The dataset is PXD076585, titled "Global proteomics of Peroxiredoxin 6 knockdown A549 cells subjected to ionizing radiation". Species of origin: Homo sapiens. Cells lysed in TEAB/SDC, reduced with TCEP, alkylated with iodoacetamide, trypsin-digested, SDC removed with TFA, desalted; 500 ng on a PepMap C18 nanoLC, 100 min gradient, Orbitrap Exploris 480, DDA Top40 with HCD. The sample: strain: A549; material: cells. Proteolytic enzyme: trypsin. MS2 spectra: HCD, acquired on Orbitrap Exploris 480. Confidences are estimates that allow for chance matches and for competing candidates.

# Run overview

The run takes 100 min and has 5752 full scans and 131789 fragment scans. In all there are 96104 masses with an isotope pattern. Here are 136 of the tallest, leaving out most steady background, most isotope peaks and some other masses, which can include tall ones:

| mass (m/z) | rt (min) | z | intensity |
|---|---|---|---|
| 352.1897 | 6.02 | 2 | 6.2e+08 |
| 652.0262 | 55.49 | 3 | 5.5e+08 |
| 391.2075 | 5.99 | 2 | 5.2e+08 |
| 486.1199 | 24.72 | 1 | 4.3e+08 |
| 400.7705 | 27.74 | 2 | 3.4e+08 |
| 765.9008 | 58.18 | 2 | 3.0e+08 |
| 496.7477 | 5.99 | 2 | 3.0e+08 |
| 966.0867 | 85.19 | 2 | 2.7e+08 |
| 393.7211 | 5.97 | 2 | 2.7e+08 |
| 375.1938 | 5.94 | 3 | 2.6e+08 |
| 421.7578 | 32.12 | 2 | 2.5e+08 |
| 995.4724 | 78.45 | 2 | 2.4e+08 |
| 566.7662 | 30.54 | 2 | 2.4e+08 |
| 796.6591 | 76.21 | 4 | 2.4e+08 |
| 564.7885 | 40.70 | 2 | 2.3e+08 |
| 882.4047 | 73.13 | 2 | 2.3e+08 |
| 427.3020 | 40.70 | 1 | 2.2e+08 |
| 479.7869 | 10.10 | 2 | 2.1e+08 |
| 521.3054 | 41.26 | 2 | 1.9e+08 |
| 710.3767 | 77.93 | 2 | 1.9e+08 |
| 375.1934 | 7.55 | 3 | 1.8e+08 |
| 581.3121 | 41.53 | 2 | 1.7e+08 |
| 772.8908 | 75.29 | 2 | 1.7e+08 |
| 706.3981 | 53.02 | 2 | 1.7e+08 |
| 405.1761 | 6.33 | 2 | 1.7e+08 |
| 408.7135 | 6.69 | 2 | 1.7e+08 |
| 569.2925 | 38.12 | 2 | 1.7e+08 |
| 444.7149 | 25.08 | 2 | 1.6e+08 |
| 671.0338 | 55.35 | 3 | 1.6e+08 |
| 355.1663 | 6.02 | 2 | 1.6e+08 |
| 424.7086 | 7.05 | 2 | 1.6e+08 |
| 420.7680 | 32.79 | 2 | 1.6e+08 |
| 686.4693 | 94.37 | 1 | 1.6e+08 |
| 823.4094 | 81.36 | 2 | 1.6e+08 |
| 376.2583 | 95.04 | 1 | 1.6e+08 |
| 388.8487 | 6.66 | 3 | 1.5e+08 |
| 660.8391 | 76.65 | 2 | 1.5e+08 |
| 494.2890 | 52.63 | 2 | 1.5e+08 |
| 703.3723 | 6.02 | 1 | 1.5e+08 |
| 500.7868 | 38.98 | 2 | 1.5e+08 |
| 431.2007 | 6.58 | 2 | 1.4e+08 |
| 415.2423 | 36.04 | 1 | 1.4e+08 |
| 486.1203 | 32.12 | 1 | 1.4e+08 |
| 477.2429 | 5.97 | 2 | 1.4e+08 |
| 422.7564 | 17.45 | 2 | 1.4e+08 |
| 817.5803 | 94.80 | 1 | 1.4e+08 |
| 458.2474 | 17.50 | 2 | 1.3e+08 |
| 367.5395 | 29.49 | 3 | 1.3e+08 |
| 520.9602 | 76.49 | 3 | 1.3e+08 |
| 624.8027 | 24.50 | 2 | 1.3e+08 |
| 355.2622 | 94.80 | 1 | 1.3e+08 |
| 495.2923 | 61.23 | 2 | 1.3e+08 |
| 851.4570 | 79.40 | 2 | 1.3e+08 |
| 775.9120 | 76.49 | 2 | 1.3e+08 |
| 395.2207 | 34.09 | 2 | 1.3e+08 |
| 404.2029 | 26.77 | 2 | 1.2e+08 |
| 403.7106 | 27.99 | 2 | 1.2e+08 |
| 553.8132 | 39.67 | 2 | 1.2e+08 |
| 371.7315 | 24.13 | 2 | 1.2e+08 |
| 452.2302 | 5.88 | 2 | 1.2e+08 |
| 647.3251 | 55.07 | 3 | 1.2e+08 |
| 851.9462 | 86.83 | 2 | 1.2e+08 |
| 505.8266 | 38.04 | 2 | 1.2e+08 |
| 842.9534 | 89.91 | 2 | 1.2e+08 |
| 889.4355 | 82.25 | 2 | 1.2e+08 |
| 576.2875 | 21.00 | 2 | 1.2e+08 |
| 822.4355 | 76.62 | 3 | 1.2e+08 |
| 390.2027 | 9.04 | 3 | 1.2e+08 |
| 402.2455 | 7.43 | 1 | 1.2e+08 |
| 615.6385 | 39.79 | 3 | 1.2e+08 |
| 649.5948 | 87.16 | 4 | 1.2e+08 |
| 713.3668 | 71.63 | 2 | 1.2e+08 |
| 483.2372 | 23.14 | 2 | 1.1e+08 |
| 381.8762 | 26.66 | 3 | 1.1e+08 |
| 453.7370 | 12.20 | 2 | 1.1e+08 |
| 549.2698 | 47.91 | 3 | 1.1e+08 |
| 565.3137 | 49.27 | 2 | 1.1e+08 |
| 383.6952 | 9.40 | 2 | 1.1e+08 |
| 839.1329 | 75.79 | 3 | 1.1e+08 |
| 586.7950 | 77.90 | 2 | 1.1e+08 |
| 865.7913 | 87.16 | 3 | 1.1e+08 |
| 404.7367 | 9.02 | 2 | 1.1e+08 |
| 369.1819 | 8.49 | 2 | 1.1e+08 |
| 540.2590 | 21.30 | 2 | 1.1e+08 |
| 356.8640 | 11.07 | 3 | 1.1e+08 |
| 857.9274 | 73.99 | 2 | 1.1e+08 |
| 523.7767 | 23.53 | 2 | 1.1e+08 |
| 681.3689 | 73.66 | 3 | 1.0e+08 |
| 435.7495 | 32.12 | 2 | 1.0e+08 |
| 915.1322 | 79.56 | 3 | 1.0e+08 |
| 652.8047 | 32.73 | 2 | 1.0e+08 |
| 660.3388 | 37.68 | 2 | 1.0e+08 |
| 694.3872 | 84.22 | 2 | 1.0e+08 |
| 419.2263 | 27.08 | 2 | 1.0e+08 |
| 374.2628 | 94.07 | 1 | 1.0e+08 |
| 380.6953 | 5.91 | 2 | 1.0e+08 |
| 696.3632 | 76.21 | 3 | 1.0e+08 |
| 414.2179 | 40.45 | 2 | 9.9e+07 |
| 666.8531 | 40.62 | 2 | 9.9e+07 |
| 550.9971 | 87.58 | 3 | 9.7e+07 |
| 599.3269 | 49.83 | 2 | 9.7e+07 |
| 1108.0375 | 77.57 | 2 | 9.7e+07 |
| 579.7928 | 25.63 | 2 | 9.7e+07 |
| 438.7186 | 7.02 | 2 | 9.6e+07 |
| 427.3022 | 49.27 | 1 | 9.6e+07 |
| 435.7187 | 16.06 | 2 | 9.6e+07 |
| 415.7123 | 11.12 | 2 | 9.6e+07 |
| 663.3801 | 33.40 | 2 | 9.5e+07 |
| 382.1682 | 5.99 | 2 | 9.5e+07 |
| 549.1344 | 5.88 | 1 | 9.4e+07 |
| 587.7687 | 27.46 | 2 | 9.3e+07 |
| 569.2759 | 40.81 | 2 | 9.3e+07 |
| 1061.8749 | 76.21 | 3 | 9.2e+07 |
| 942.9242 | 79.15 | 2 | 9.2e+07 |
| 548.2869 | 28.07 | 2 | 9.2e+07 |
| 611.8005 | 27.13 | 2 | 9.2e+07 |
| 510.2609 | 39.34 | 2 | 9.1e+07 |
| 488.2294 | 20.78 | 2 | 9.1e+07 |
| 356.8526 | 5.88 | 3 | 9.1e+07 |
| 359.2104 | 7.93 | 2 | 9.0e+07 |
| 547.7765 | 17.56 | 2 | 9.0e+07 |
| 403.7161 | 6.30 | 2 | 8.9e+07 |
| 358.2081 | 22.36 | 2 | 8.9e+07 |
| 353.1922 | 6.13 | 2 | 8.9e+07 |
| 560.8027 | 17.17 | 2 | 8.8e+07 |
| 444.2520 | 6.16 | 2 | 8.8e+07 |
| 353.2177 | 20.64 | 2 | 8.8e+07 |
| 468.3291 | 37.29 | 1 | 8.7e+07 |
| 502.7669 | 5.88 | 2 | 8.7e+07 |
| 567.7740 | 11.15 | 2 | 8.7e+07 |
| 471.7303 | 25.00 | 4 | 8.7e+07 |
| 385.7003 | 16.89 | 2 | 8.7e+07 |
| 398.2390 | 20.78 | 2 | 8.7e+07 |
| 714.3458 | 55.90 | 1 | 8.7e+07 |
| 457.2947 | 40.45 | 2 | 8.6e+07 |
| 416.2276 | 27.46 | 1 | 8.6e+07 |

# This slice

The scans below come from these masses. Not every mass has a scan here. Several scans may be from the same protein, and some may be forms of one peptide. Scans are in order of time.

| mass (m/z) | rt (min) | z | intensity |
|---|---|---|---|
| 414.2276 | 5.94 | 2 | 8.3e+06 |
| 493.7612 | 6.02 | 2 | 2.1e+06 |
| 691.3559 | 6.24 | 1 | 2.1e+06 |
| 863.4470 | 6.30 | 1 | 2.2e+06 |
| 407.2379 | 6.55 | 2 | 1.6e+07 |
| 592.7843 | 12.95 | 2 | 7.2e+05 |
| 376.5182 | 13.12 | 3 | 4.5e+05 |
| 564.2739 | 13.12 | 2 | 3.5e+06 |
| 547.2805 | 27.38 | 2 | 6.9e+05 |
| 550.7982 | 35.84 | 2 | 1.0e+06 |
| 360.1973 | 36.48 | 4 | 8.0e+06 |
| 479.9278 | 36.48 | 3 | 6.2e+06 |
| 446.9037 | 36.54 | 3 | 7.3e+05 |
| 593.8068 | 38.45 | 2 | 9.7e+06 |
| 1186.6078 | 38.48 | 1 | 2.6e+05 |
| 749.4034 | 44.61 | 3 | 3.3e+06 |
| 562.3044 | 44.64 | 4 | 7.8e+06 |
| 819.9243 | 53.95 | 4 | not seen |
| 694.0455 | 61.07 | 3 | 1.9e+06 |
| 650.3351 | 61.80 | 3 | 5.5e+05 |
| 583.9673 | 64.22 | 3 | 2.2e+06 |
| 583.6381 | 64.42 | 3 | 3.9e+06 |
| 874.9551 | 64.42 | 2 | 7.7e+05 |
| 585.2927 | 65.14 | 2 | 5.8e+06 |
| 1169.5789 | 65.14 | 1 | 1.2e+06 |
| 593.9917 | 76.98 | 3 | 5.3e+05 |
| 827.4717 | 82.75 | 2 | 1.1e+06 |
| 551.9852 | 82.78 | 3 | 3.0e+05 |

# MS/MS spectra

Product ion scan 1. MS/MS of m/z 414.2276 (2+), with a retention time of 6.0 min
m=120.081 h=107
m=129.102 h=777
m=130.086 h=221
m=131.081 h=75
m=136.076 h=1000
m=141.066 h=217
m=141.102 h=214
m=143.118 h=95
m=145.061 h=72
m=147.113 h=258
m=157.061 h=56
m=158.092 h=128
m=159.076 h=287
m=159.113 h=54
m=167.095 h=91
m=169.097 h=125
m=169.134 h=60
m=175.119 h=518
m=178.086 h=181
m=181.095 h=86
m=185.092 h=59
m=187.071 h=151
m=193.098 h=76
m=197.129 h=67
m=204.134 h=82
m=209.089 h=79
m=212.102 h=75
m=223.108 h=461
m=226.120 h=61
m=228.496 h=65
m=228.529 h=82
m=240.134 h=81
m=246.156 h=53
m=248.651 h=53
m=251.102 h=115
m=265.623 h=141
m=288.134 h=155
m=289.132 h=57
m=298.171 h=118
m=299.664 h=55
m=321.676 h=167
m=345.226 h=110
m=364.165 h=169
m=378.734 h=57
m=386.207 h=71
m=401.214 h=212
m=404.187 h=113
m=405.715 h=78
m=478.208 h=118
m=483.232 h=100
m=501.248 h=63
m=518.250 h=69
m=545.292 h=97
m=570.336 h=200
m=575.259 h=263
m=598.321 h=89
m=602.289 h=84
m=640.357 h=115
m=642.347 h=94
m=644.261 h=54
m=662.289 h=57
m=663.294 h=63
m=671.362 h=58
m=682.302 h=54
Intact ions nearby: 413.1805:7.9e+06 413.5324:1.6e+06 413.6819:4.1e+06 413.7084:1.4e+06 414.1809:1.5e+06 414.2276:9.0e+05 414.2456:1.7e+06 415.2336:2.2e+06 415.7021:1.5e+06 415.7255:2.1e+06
Fragment annotation: no assignments
First choice: unidentified

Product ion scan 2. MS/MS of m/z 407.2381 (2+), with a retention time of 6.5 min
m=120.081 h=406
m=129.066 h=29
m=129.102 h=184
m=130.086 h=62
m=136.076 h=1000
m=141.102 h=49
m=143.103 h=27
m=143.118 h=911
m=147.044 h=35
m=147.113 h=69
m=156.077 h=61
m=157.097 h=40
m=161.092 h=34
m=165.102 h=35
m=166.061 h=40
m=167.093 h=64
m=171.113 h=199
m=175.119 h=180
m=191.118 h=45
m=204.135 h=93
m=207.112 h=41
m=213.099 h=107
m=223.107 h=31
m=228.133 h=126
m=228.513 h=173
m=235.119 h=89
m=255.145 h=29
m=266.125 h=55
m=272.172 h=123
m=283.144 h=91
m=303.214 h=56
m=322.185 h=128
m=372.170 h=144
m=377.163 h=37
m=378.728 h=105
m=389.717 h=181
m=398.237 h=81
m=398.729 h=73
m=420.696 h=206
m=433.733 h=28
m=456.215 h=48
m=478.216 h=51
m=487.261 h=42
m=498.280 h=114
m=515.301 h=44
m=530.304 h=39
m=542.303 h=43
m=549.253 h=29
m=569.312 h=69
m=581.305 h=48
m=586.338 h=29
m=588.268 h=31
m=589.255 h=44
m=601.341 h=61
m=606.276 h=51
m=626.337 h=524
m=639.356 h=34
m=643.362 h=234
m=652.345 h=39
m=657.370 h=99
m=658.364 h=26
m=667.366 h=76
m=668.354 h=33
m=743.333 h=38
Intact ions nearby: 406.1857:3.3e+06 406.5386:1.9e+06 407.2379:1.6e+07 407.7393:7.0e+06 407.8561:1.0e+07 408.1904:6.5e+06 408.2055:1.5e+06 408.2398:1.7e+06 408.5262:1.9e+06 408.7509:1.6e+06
Fragment annotation: a2+ 143.118 | y6-NH3+ 626.337 | y6+ 643.362 | b2+ 171.113 | y1+ 175.119 | y6++ 322.185 | b3+ 228.133 | y2+ 272.172 | y4-NH3+ 498.280 | y7++ 378.728 | precursor-H2O++ 398.237 | precursor-NH3++ 398.729 | y5-NH3+ 569.312 | y4+ 515.301 | b6+ 542.303 | b7+ 639.356 | y5+ 586.338 | internal-GA 129.066 | y2-NH3+ 255.145
First choice: GLGASRPR [near certain]
Source protein: Keratin, type II cytoskeletal 7 (KRT7, P08729) (or a close relative)

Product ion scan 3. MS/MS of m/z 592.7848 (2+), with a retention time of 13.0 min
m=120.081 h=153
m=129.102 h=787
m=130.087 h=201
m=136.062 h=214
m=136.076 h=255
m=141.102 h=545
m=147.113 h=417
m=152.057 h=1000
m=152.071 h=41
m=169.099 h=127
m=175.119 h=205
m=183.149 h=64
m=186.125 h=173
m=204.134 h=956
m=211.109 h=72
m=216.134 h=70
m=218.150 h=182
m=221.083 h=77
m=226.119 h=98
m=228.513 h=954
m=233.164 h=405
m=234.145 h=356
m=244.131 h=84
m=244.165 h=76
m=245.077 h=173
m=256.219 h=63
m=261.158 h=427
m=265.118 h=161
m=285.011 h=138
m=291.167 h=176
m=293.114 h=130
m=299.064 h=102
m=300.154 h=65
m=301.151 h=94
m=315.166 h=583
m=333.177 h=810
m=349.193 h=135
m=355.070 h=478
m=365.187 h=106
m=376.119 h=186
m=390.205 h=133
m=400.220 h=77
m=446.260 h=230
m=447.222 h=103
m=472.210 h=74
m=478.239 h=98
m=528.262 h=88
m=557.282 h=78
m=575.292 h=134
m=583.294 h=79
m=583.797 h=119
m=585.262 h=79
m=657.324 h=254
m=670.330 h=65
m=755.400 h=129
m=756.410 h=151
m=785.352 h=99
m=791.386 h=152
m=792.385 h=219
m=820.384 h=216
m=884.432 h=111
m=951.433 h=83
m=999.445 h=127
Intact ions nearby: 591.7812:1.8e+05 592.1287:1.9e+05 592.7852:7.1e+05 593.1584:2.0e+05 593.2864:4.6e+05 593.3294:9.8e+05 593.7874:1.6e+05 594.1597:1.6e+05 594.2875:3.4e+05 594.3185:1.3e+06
Fragment annotation: y1-H2O+ 129.102 | y1+ 147.113 | y2+ 234.145 | Imm-Y 136.076 | b6+ 657.324 | a7+ 792.385 | b7+ 820.384 | y1-NH3+ 130.087 | y9+ 999.445 | y8+ 884.432 | y3+ 365.187 | y7+ 785.352 | b2+ 301.151 | b8+ 951.433 | b3+ 400.220 | y2-H2O+ 216.134 | y6+ 670.330
First choice: K[+57.0215]DVDAAYMSK [very likely]; [+57.0215]-KDVDAAYMSK [long shot]
Source protein: Keratin, type II cytoskeletal 7 (KRT7, P08729) (or a close relative)

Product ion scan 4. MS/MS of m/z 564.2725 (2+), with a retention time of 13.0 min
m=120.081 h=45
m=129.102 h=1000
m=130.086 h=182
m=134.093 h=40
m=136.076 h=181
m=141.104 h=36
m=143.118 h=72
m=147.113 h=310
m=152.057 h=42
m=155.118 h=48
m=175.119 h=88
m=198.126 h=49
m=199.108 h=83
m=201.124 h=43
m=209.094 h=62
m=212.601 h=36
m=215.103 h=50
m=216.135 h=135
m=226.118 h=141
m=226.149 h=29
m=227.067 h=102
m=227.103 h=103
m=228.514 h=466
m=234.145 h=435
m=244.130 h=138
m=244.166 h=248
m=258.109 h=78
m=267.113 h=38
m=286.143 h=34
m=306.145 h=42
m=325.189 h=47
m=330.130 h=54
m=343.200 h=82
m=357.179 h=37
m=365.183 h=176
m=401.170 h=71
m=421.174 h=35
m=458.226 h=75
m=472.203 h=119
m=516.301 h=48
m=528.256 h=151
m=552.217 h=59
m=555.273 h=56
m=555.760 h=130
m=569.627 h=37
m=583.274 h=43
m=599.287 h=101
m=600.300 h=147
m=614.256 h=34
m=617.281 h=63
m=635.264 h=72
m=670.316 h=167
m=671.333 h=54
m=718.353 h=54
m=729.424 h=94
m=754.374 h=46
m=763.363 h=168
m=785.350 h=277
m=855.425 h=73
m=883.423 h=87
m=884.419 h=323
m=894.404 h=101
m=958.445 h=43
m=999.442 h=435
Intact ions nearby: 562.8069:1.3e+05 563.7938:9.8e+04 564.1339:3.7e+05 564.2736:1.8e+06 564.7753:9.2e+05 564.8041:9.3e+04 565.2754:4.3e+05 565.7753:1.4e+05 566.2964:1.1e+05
Compared with scan 3, the neutral mass is about 57.02 Da lighter. Shared peaks include scan 3's y1+, y2+, y3+, y7+, y8+ and y9+. Moved by the same mass: scan 3's b2+ to 244.130, b3+ to 343.200, b6+ to 600.300, b7+ to 763.363, b8+ to 894.404.
Fragment annotation: y1-H2O+ 129.102 | y2+ 234.145 | y9+ 999.442 | y8+ 884.419 | y1+ 147.113 | y7+ 785.350 | y1-NH3+ 130.086 | Imm-Y 136.076 | y3+ 365.183 | b7+ 763.363 | b6+ 600.300 | b2-H2O+ 226.118 | b2+ 244.130 | a2+ 216.135 | precursor-NH3++ 555.760 | b2-NH3+ 227.103 | y5+ 599.287 | b8+ 894.404 | b3+ 343.200 | internal-DAA 258.109 | b4+ 458.226 | internal-DVDA 401.170 | precursor-H2O++ 555.273 | internal-DVD 330.130 | internal-DV 215.103 | b3-H2O+ 325.189 | b6-NH3+ 583.274 | internal-AAY 306.145 | internal-VDAA 357.179 | internal-DAAY 421.174 | internal-VDA 286.143
First choice: KDVDAAYMSK [near certain]
Source protein: Keratin, type II cytoskeletal 7 (KRT7, P08729) (or a close relative)

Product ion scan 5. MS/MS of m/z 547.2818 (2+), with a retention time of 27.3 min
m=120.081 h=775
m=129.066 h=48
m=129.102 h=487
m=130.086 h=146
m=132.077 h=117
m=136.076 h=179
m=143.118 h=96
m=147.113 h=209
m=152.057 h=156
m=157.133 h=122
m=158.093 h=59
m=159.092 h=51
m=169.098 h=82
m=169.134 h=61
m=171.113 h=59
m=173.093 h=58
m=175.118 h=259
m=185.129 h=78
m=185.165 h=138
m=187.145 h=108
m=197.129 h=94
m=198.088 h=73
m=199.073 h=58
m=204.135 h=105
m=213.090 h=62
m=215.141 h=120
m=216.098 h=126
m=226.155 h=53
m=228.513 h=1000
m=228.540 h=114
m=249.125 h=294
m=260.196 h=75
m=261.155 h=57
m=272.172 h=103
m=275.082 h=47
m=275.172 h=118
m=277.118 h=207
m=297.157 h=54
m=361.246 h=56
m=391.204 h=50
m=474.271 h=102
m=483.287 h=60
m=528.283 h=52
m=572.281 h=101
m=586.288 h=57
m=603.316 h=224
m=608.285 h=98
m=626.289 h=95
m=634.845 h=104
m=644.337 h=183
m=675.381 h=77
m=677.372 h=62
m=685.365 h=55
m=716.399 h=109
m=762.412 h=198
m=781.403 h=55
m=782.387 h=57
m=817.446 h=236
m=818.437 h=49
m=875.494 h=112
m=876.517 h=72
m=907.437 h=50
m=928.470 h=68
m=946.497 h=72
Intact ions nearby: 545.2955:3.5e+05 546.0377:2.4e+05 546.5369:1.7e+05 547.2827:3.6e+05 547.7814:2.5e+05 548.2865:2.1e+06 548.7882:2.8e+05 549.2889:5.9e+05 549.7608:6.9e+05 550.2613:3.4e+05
Fragment annotation: Imm-F 120.081 | y1-H2O+ 129.102 | a2+ 249.125 | y8+ 817.446 | y6+ 603.316 | y1+ 147.113 | b2+ 277.118 | y1-NH3+ 130.086 | y3+ 275.172 | y7+ 716.399 | y2+ 204.135 | y5+ 474.271 | y9+ 946.497 | y9-H2O+ 928.470 | y6-NH3+ 586.288
First choice: FETLQ[+0.9840]AQAGK [likely]; FETLQAQ[+0.9840]AGK [long shot]
Source protein: Keratin, type II cytoskeletal 7 (KRT7, P08729) (or a close relative)

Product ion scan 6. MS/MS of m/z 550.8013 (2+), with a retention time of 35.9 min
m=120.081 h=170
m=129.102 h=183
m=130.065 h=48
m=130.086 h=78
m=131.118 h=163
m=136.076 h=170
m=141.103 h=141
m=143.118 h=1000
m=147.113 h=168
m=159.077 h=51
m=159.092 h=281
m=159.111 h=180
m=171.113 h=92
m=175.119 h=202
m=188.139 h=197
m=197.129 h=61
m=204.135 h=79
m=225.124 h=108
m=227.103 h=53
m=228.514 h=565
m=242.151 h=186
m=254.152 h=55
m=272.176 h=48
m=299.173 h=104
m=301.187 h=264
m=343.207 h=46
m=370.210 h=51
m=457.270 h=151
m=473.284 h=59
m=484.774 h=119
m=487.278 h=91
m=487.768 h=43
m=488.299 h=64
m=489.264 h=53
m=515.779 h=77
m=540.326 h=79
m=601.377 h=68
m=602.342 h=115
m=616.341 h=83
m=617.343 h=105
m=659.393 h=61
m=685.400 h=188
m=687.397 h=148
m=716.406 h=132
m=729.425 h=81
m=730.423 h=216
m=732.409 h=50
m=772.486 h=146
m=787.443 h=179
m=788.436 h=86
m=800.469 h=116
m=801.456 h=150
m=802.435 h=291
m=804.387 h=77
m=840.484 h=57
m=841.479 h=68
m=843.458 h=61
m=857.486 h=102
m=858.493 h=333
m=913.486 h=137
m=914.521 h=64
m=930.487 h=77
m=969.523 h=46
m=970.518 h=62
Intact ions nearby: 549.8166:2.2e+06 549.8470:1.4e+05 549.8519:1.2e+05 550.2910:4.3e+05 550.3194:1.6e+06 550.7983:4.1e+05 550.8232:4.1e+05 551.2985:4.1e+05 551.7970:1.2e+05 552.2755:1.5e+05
Fragment annotation: a1+ 143.118 | y7+ 802.435 | y1-H2O+ 129.102 | y1+ 147.113 | y5+ 602.342 | b2+ 299.173 | b1+ 171.113 | y1-NH3+ 130.086 | y8+ 930.487 | y4+ 489.264 | b3+ 370.210
First choice: [+57.0215]-LQAEIDNIK [likely]
Source protein: Keratin, type II cytoskeletal 7 (KRT7, P08729) (or a close relative), if the peptide is right

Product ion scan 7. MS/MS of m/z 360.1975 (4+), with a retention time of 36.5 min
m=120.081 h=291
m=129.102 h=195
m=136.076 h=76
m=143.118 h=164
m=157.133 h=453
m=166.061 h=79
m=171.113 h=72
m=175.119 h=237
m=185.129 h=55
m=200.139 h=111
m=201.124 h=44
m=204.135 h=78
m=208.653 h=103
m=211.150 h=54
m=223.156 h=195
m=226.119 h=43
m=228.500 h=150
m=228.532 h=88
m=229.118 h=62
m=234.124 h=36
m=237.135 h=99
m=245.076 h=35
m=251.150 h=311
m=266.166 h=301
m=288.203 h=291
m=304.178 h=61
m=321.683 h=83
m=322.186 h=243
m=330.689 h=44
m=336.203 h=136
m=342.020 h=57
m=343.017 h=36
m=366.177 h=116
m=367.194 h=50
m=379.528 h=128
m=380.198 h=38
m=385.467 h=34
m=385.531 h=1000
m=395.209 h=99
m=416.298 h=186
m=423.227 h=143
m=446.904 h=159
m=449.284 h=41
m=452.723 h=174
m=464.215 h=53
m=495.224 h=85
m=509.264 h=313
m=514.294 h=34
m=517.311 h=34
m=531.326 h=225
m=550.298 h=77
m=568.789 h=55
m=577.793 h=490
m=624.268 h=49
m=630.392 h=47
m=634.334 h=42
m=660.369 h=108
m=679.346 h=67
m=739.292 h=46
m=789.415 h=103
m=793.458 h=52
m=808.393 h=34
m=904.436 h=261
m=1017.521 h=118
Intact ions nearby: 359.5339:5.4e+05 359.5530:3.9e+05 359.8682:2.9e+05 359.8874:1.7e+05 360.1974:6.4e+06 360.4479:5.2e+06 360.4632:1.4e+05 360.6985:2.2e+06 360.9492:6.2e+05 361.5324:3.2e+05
Fragment annotation: y9+++ 385.531 | y9++ 577.793 | internal-AL-CO 157.133 | y8++ 509.264 | internal-LH 251.150 | y4++ 266.166 | y2+ 288.203 | y7+ 904.436 | internal-ALH 322.186 | y1+ 175.119 | y4+ 531.326 | internal-LH-CO 223.156 | y3+ 416.298 | y7++ 452.723 | a2+ 143.118 | y11+++ 446.904 | y10+++ 423.227 | y8+ 1017.521 | internal-HLD 366.177 | y3-NH3++ 200.139 | y5+ 660.369 | y3++ 208.653 | y6+ 789.415 | y6++ 395.209 | y5-H2O++ 321.683 | b2+ 171.113 | internal-LD 229.118 | y9-H2O++ 568.789 | internal-AL 185.129 | y5++ 330.689 | internal-LD-CO 201.124 | y10++ 634.334 | internal-DE 245.076 | y4-NH3+ 514.294
First choice: VALHLDEEDKLR [near certain]
Source protein: Kynureninase (KYNU, Q16719)

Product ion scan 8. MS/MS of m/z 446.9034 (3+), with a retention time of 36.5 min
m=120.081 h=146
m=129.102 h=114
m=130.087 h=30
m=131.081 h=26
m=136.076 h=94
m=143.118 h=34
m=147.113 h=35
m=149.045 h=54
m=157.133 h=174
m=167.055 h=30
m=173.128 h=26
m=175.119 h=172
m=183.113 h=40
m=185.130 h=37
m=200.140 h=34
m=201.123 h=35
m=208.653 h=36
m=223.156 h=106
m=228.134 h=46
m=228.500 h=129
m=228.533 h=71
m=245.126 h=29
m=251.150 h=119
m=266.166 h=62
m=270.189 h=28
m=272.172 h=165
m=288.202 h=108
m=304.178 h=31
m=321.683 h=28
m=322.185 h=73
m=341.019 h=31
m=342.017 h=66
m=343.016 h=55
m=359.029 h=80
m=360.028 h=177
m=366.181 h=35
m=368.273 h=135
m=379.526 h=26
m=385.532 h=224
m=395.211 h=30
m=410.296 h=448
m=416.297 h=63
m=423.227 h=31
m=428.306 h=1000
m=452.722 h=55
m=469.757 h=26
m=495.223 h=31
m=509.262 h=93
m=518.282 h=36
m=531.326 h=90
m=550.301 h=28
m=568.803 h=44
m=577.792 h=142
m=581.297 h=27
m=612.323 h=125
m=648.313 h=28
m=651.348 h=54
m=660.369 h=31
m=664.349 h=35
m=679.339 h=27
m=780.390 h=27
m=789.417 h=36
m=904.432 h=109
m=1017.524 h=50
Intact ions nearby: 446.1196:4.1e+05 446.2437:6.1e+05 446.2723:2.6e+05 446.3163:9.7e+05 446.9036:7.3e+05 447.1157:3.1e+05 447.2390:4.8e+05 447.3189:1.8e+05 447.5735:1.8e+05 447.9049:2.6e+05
Against scan 7, this peptide measures about 99.07 Da lighter. Recurring here: scan 7's y6++, y7+, y7++, y8+, y8++, y9++, y9+++ and y10+++.
Fragment annotation: y9+++ 385.532 | a2+ 157.133 | y1+ 175.119 | y9++ 577.792 | y7+ 904.432 | y2+ 288.202 | y8++ 509.262 | y4+ 531.326 | b3+ 322.185 | y3+ 416.297 | y4++ 266.166 | y7++ 452.722 | a6+ 651.348 | y8+ 1017.524 | b2+ 185.130 | y3++ 208.653 | y6+ 789.417 | y3-NH3++ 200.140 | y5+ 660.369 | internal-HLDE 495.223 | b3-H2O+ 304.178 | y10+++ 423.227 | y6++ 395.211 | b5+ 550.301 | y5-H2O++ 321.683 | b6+ 679.339
First choice: ALHLDEEDKLR [near certain]
Source protein: Kynureninase (KYNU, Q16719)

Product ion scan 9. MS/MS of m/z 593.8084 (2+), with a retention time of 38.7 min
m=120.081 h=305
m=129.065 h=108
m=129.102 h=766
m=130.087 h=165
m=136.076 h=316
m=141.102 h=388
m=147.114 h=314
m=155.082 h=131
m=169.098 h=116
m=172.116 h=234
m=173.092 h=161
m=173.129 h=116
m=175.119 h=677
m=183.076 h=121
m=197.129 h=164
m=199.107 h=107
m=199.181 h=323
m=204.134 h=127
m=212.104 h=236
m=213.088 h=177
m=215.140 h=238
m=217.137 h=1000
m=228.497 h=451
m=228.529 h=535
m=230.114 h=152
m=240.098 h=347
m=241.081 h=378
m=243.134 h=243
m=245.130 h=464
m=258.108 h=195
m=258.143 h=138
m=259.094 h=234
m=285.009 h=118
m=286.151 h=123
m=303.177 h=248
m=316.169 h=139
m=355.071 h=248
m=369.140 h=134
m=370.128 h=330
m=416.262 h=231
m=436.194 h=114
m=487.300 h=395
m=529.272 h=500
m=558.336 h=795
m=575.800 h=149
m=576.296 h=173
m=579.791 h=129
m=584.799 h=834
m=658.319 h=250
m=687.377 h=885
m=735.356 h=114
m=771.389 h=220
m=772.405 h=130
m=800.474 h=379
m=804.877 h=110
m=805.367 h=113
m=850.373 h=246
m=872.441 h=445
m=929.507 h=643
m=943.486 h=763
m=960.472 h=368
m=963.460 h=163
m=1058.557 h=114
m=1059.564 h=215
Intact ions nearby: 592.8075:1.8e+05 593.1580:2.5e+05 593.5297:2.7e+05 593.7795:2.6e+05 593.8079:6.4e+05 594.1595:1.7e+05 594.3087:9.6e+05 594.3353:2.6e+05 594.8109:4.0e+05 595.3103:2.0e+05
Fragment annotation: y6+ 687.377 | precursor-H2O++ 584.799 | y5+ 558.336 | y1+ 175.119 | y8+ 929.507 | y4+ 487.300 | y7+ 800.474 | b2-NH3+ 241.081 | b2-H2O+ 240.098 | b3-NH3+ 370.128 | y2+ 303.177 | y3+ 416.262 | b2+ 258.108 | a2+ 230.114 | b3-H2O+ 369.140 | y2-NH3+ 286.151 | y9+ 1058.557
First choice: QEELEAALQR [near certain]
Source protein: Keratin, type II cytoskeletal 7 (KRT7, P08729) (or a close relative)

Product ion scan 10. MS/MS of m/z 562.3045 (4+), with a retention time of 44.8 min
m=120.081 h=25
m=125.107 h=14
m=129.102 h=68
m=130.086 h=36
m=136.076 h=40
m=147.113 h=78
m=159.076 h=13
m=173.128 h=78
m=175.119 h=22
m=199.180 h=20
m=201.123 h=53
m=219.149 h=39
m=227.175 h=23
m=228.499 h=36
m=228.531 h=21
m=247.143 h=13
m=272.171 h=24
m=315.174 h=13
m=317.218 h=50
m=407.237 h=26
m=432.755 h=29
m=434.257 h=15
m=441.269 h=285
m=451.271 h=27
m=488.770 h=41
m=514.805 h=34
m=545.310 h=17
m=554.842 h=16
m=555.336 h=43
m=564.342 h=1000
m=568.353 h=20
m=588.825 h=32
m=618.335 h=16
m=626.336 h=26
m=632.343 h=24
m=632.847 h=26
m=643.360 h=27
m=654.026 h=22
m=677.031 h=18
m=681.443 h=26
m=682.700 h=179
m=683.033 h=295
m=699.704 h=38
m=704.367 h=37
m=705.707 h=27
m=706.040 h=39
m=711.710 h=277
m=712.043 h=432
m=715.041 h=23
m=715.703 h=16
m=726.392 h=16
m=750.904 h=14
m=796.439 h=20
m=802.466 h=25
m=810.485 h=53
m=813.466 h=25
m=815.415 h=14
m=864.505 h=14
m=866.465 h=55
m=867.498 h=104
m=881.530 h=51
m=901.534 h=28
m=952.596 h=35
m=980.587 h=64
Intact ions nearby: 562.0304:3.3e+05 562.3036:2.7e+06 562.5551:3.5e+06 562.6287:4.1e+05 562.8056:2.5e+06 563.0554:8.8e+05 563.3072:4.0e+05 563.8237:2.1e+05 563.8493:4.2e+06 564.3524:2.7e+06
Compared with scan 2, the neutral mass is about 1432.73 Da heavier. The peaks in common include that scan's y1+, y2+ and y6+.
Fragment annotation: y22+++ M+1 712.043 | y21+++ M+1 683.033 | y22+++ 711.710 | y21+++ 682.700 | a2+ 173.128 | b19++ 866.465 | b2+ 201.123 | y9++ 488.770 | Imm-Y 136.076 | y14++ 704.367 | y11++ 588.825 | y6+ 643.360 | y8++ 407.237 | y12++ M+1 632.847 | y6-NH3+ 626.336 | y8+ 813.466 | y12++ 632.343 | y2+ 272.171 | y1+ 175.119 | y8-NH3+ 796.439 | y10++ 545.310 | b8+ 726.392 | internal-SAR 315.174
First choice: LSSARPGGLGSSSLYGLGASRPR [near certain]
Source protein: Keratin, type II cytoskeletal 7 (KRT7, P08729) (or a close relative)

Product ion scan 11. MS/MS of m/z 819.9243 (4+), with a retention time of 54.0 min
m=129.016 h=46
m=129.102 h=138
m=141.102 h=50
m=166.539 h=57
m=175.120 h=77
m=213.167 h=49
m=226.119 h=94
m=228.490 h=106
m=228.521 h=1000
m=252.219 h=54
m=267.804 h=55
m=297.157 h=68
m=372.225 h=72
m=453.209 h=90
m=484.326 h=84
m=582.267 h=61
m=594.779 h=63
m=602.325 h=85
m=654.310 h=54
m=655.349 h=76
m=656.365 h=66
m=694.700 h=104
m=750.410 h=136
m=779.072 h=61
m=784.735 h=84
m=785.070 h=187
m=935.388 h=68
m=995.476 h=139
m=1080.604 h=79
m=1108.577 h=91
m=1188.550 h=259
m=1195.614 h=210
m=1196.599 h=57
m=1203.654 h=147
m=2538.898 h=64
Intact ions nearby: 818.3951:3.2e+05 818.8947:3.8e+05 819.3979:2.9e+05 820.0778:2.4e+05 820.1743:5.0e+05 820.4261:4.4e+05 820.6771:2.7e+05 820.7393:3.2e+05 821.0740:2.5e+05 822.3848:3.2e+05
Fragment annotation: b13+ 1195.614 | y11+ 1203.654 | y14++ 750.410 | y20+++ 694.700 | internal-APG 226.119 | b12+ 1108.577 | y11++ 602.325 | y4+ 484.326 | y1+ 175.120 | b7+ 655.349 | internal-QAP 297.157
First choice: RVASGPSPGEGISPQSAQAPQAPGDN[+0.9840]HVVPVLR [likely]
Source protein: Major vault protein (MVP, Q14764), if the peptide is right

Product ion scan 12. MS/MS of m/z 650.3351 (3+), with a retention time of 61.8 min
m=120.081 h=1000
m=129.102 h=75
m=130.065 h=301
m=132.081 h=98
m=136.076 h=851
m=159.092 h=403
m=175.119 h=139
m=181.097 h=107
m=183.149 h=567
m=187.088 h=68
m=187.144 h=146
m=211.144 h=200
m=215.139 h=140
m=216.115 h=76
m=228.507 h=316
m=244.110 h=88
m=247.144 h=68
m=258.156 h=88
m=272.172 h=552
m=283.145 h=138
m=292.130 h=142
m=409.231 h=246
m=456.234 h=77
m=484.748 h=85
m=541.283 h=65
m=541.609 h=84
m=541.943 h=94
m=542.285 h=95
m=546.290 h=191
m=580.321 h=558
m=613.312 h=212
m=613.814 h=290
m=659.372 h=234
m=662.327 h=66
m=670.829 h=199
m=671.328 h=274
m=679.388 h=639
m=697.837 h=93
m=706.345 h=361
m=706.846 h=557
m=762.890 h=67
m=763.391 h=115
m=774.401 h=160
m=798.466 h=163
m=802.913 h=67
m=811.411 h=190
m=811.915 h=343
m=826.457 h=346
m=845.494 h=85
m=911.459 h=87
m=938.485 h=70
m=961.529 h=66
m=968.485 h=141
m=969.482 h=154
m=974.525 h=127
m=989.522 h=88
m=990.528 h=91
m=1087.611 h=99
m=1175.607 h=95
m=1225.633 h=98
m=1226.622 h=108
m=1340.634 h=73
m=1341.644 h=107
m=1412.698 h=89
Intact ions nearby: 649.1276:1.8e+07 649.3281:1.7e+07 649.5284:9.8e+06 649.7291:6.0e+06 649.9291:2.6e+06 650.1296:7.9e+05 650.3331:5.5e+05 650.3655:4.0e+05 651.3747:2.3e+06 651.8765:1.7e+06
Fragment annotation: Imm-Y 136.076 | b7+ 774.401 | y1+ 175.119 | y12++ 697.837
First choice: KPKAEGYAEGDLTLYHR picked at isotope +1 [toss-up]
Source protein: pre-rRNA 2'-O-ribose RNA methyltransferase FTSJ3 (FTSJ3, Q8IY81), if the peptide is right

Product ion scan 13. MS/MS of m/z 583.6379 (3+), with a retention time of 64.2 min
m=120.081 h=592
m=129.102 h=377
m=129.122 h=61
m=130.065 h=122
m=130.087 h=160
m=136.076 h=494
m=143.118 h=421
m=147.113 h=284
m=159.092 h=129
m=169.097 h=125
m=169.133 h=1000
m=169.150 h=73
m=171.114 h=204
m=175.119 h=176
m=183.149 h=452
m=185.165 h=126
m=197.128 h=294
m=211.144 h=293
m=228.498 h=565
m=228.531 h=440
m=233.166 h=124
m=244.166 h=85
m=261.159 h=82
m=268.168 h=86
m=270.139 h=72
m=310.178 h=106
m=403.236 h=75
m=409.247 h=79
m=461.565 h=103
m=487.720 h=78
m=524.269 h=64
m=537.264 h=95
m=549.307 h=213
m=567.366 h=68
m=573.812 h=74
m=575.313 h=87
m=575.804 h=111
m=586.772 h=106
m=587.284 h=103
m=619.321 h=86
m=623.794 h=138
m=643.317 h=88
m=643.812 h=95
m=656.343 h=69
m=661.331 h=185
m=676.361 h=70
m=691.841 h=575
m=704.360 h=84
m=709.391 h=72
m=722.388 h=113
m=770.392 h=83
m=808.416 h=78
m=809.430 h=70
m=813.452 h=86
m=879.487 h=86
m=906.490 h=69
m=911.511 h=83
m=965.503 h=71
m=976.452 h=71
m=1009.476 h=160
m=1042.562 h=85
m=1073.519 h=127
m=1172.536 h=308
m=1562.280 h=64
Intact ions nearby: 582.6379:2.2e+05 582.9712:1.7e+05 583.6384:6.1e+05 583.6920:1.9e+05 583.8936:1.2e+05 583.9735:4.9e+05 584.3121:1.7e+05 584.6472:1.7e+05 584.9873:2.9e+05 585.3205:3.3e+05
Fragment annotation: Imm-F 120.081 | y11++ 691.841 | Imm-Y 136.076 | a2+ 143.118 | y1-H2O+ 129.102 | y9+ 1172.536 | y1+ 147.113 | b2+ 171.114 | y5+ 661.331 | y8+ 1009.476 | y1-NH3+ 130.087 | y2+ 310.178 | y9++ 586.772 | y10++ 643.317 | b3+ 268.168 | y3+ 409.247 | y4+ 524.269
First choice: VAPVPLYNSFHDVYK [near certain]
Source protein: Kynureninase (KYNU, Q16719)

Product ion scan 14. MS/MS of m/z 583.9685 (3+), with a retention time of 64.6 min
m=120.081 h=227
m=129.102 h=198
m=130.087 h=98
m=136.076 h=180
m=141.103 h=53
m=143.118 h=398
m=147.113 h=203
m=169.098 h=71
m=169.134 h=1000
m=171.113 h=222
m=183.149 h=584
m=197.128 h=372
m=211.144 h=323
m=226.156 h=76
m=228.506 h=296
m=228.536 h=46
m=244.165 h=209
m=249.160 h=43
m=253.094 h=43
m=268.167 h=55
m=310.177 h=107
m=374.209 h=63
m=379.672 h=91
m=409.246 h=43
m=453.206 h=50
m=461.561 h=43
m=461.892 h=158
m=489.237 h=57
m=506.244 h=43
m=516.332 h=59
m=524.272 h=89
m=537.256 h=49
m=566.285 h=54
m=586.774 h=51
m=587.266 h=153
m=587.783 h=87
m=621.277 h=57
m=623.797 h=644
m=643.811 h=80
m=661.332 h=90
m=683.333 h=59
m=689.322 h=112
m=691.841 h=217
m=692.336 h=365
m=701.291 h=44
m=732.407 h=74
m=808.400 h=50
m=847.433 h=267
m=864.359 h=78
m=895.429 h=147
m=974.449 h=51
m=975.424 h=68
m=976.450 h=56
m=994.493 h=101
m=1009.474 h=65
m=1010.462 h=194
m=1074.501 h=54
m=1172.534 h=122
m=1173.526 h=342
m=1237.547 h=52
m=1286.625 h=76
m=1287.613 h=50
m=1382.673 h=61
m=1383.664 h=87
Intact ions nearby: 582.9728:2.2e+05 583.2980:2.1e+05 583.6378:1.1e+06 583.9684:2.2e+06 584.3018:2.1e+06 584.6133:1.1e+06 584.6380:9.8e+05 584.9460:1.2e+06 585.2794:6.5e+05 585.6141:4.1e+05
Compared with scan 13, the neutral mass is about 0.99 Da heavier. Recurring here: scan 13's b2+, b3+, y1+, y2+, y3+, y4+ and y5+. Shifted by that mass, divided by the ion's charge: that scan's y8+ to 1010.462, y9+ to 1173.526, y9++ to 587.266, y10++ to 643.811, y11++ to 692.336.
Fragment annotation: a2+ 143.118 | y11++ 692.336 | y9+ 1173.526 | Imm-F 120.081 | b2+ 171.113 | y1+ 147.113 | y1-H2O+ 129.102 | y8+ 1010.462 | Imm-Y 136.076 | y9++ 587.266 | y7+ 895.429 | y2+ 310.177 | y1-NH3+ 130.087 | y5+ 661.332 | y4+ 524.272 | y11+ 1383.664 | y10++ 643.811 | internal-PLY 374.209 | y11-H2O++ 683.333 | internal-PLYN[+0.9840] 489.237 | b3+ 268.167 | y6+ 808.400 | y3+ 409.246
First choice: VAPVPLYN[+0.9840]SFHDVYK [near certain]
Source protein: Kynureninase (KYNU, Q16719)

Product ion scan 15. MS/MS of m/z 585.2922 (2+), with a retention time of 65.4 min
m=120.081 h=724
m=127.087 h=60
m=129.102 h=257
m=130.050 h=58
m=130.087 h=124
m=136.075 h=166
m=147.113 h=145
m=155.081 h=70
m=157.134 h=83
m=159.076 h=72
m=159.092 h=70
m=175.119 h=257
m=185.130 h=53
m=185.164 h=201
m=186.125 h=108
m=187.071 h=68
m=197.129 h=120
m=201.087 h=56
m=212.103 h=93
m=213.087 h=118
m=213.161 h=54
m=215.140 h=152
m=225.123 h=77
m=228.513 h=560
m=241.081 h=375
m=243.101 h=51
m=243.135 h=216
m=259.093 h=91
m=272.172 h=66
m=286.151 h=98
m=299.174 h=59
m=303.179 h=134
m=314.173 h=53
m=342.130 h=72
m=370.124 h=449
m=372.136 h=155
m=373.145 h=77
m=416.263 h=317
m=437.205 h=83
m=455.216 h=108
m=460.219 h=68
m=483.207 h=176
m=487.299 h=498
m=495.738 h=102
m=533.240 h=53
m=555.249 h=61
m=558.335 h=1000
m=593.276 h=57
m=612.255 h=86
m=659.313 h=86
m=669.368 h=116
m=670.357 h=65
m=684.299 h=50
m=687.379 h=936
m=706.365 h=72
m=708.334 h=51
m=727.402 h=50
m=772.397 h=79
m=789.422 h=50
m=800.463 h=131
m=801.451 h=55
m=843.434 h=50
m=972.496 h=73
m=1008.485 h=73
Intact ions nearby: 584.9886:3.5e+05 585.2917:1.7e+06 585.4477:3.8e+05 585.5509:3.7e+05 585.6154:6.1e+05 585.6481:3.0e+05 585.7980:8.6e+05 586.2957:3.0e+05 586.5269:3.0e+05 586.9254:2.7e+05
Compared with scan 9, this peptide measures about 17.03 Da lighter. The peaks in common include scan 9's y1+, y2+, y3+, y4+, y5+, y6+ and y7+. Shifted by that mass: scan 9's b2+ to 241.081.
Fragment annotation: y5+ 558.335 | y6+ 687.379 | y4+ 487.299 | b3+ 370.124 | b2+ 241.081 | y3+ 416.263 | y1+ 175.119 | internal-EL 243.135 | b4+ 483.207 | internal-EL-CO 215.140 | y2+ 303.179 | y7+ 800.463 | a2+ 213.087 | y6-H2O+ 669.368 | a4+ 455.216 | y2-NH3+ 286.151 | internal-EE 259.093 | b5+ 612.255 | internal-AL-CO 157.134 | internal-EL-H2O 225.123 | a3+ 342.130 | y6-NH3+ 670.357 | internal-EA 201.087 | internal-LEA 314.173 | internal-AL 185.130
First choice: [-17.0265]-QEELEAALQR [near certain]
Source protein: Keratin, type II cytoskeletal 7 (KRT7, P08729) (or a close relative)

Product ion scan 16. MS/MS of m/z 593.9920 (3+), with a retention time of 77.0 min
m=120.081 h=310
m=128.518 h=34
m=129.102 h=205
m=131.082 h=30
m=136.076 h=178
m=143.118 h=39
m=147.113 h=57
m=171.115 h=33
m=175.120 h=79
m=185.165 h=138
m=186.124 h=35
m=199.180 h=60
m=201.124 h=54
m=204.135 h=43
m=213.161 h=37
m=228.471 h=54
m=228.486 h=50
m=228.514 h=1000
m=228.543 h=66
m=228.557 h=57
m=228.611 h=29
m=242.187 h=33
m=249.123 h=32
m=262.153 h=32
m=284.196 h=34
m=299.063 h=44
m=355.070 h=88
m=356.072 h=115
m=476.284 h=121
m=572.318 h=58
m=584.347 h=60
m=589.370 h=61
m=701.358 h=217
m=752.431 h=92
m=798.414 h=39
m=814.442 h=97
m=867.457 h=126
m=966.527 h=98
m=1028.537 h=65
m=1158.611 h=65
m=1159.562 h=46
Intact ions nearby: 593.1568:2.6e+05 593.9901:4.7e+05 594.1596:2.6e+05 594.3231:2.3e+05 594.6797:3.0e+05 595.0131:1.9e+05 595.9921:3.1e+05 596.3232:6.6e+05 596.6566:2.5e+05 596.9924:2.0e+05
Fragment annotation: b6+ 701.358 | Imm-Y 136.076 | y7+ 867.457 | y4+ 476.284 | y8+ 966.527 | b7+ 814.442 | y6+ 752.431 | y1+ 175.120 | b9+ 1028.537 | y5+ 589.370 | b5+ 572.318 | y2+ 262.153
First choice: RSTLNELVDYITISR [near certain]
Source protein: Serine/threonine-protein phosphatase 2A 56 kDa regulatory subunit epsilon isoform (PPP2R5E, Q16537)

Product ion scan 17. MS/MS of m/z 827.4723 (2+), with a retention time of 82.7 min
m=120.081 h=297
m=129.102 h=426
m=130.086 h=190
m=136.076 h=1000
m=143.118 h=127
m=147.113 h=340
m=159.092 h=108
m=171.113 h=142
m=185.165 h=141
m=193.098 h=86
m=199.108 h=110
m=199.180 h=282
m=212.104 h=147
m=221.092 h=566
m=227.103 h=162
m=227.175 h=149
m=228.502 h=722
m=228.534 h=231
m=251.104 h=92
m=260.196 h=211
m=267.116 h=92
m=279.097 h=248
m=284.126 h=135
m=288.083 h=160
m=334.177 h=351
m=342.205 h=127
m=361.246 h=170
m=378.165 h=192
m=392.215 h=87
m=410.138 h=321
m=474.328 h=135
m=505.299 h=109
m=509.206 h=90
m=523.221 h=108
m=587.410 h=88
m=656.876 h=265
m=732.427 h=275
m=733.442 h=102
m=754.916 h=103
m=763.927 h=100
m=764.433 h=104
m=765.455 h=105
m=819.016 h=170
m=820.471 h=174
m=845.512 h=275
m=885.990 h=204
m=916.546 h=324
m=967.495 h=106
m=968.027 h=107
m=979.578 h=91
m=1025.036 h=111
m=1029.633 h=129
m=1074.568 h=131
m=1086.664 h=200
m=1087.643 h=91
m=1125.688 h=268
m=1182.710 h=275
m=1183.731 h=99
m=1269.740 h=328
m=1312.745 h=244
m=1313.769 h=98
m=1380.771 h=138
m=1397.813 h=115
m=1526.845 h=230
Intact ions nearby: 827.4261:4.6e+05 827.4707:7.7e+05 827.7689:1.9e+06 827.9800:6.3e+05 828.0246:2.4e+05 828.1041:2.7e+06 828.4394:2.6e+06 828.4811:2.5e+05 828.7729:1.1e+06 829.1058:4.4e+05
Fragment annotation: y1-H2O+ 129.102 | y1+ 147.113 | y10+ 916.546 | a2+ 199.180 | y8+ 732.427 | y9+ 845.512 | y14++ 656.876 | y14+ 1312.745 | y12+ 1086.664 | y1-NH3+ 130.086 | b2+ 227.175 | internal-PEG 284.126 | y11+ 1029.633 | b3+ 342.205 | y5+ 505.299 | y4+ 392.215
First choice: ILDPEGLALGAVIASSK [near certain]
Source protein: pre-rRNA 2'-O-ribose RNA methyltransferase FTSJ3 (FTSJ3, Q8IY81)

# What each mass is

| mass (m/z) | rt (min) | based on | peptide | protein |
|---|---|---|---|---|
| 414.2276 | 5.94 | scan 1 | not assigned | - |
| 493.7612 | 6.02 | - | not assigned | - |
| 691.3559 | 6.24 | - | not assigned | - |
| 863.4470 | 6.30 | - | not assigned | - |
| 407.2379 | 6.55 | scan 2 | GLGASRPR | KRT7 (or a close relative) |
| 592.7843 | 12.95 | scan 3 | K[+57.0215]DVDAAYMSK (site uncertain) | KRT7 (or a close relative) |
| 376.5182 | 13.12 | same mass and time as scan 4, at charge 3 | KDVDAAYMSK | KRT7 (or a close relative) |
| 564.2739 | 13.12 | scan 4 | KDVDAAYMSK | KRT7 (or a close relative) |
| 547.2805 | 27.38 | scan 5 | FETLQ[+0.9840]AQAGK (site uncertain) | KRT7 (or a close relative) |
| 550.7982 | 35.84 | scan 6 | [+57.0215]-LQAEIDNIK (uncertain) | KRT7 (or a close relative), if the peptide is right |
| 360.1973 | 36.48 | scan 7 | VALHLDEEDKLR | KYNU |
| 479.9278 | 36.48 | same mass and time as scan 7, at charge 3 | VALHLDEEDKLR | KYNU |
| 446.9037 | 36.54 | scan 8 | ALHLDEEDKLR | KYNU |
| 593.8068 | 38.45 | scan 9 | QEELEAALQR | KRT7 (or a close relative) |
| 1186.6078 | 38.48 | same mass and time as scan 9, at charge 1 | QEELEAALQR | KRT7 (or a close relative) |
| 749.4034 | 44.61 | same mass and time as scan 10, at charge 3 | LSSARPGGLGSSSLYGLGASRPR | KRT7 (or a close relative) |
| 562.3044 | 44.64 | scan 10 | LSSARPGGLGSSSLYGLGASRPR | KRT7 (or a close relative) |
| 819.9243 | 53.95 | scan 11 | RVASGPSPGEGISPQSAQAPQAPGDN[+0.9840]HVVPVLR (uncertain) | MVP, if the peptide is right |
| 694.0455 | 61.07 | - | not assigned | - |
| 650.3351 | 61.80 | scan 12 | KPKAEGYAEGDLTLYHR picked at isotope +1 (only a guess) | FTSJ3, if the peptide is right |
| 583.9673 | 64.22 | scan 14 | VAPVPLYN[+0.9840]SFHDVYK | KYNU |
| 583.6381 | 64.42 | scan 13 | VAPVPLYNSFHDVYK | KYNU |
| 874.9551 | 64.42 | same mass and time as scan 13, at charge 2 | VAPVPLYNSFHDVYK | KYNU |
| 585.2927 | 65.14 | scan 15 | [-17.0265]-QEELEAALQR | KRT7 (or a close relative) |
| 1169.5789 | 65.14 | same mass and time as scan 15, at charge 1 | [-17.0265]-QEELEAALQR | KRT7 (or a close relative) |
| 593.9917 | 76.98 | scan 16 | RSTLNELVDYITISR | PPP2R5E |
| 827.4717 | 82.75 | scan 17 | ILDPEGLALGAVIASSK | FTSJ3 |
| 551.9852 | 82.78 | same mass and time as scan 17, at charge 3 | ILDPEGLALGAVIASSK | FTSJ3 |

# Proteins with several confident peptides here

- Scans 2, 3, 4, 5, 9, 10 and 15: 5 peptides of Keratin, type II cytoskeletal 7 (KRT7, P08729). These scans cover residues 26-48, 199-208, 287-296 and 354-363 of its 469 residues. Scan 6 may belong here too.
- Scans 7, 8, 13 and 14: 3 peptides of Kynureninase (KYNU, Q16719). These scans cover residues 29-40 and 435-449 of its 465 residues.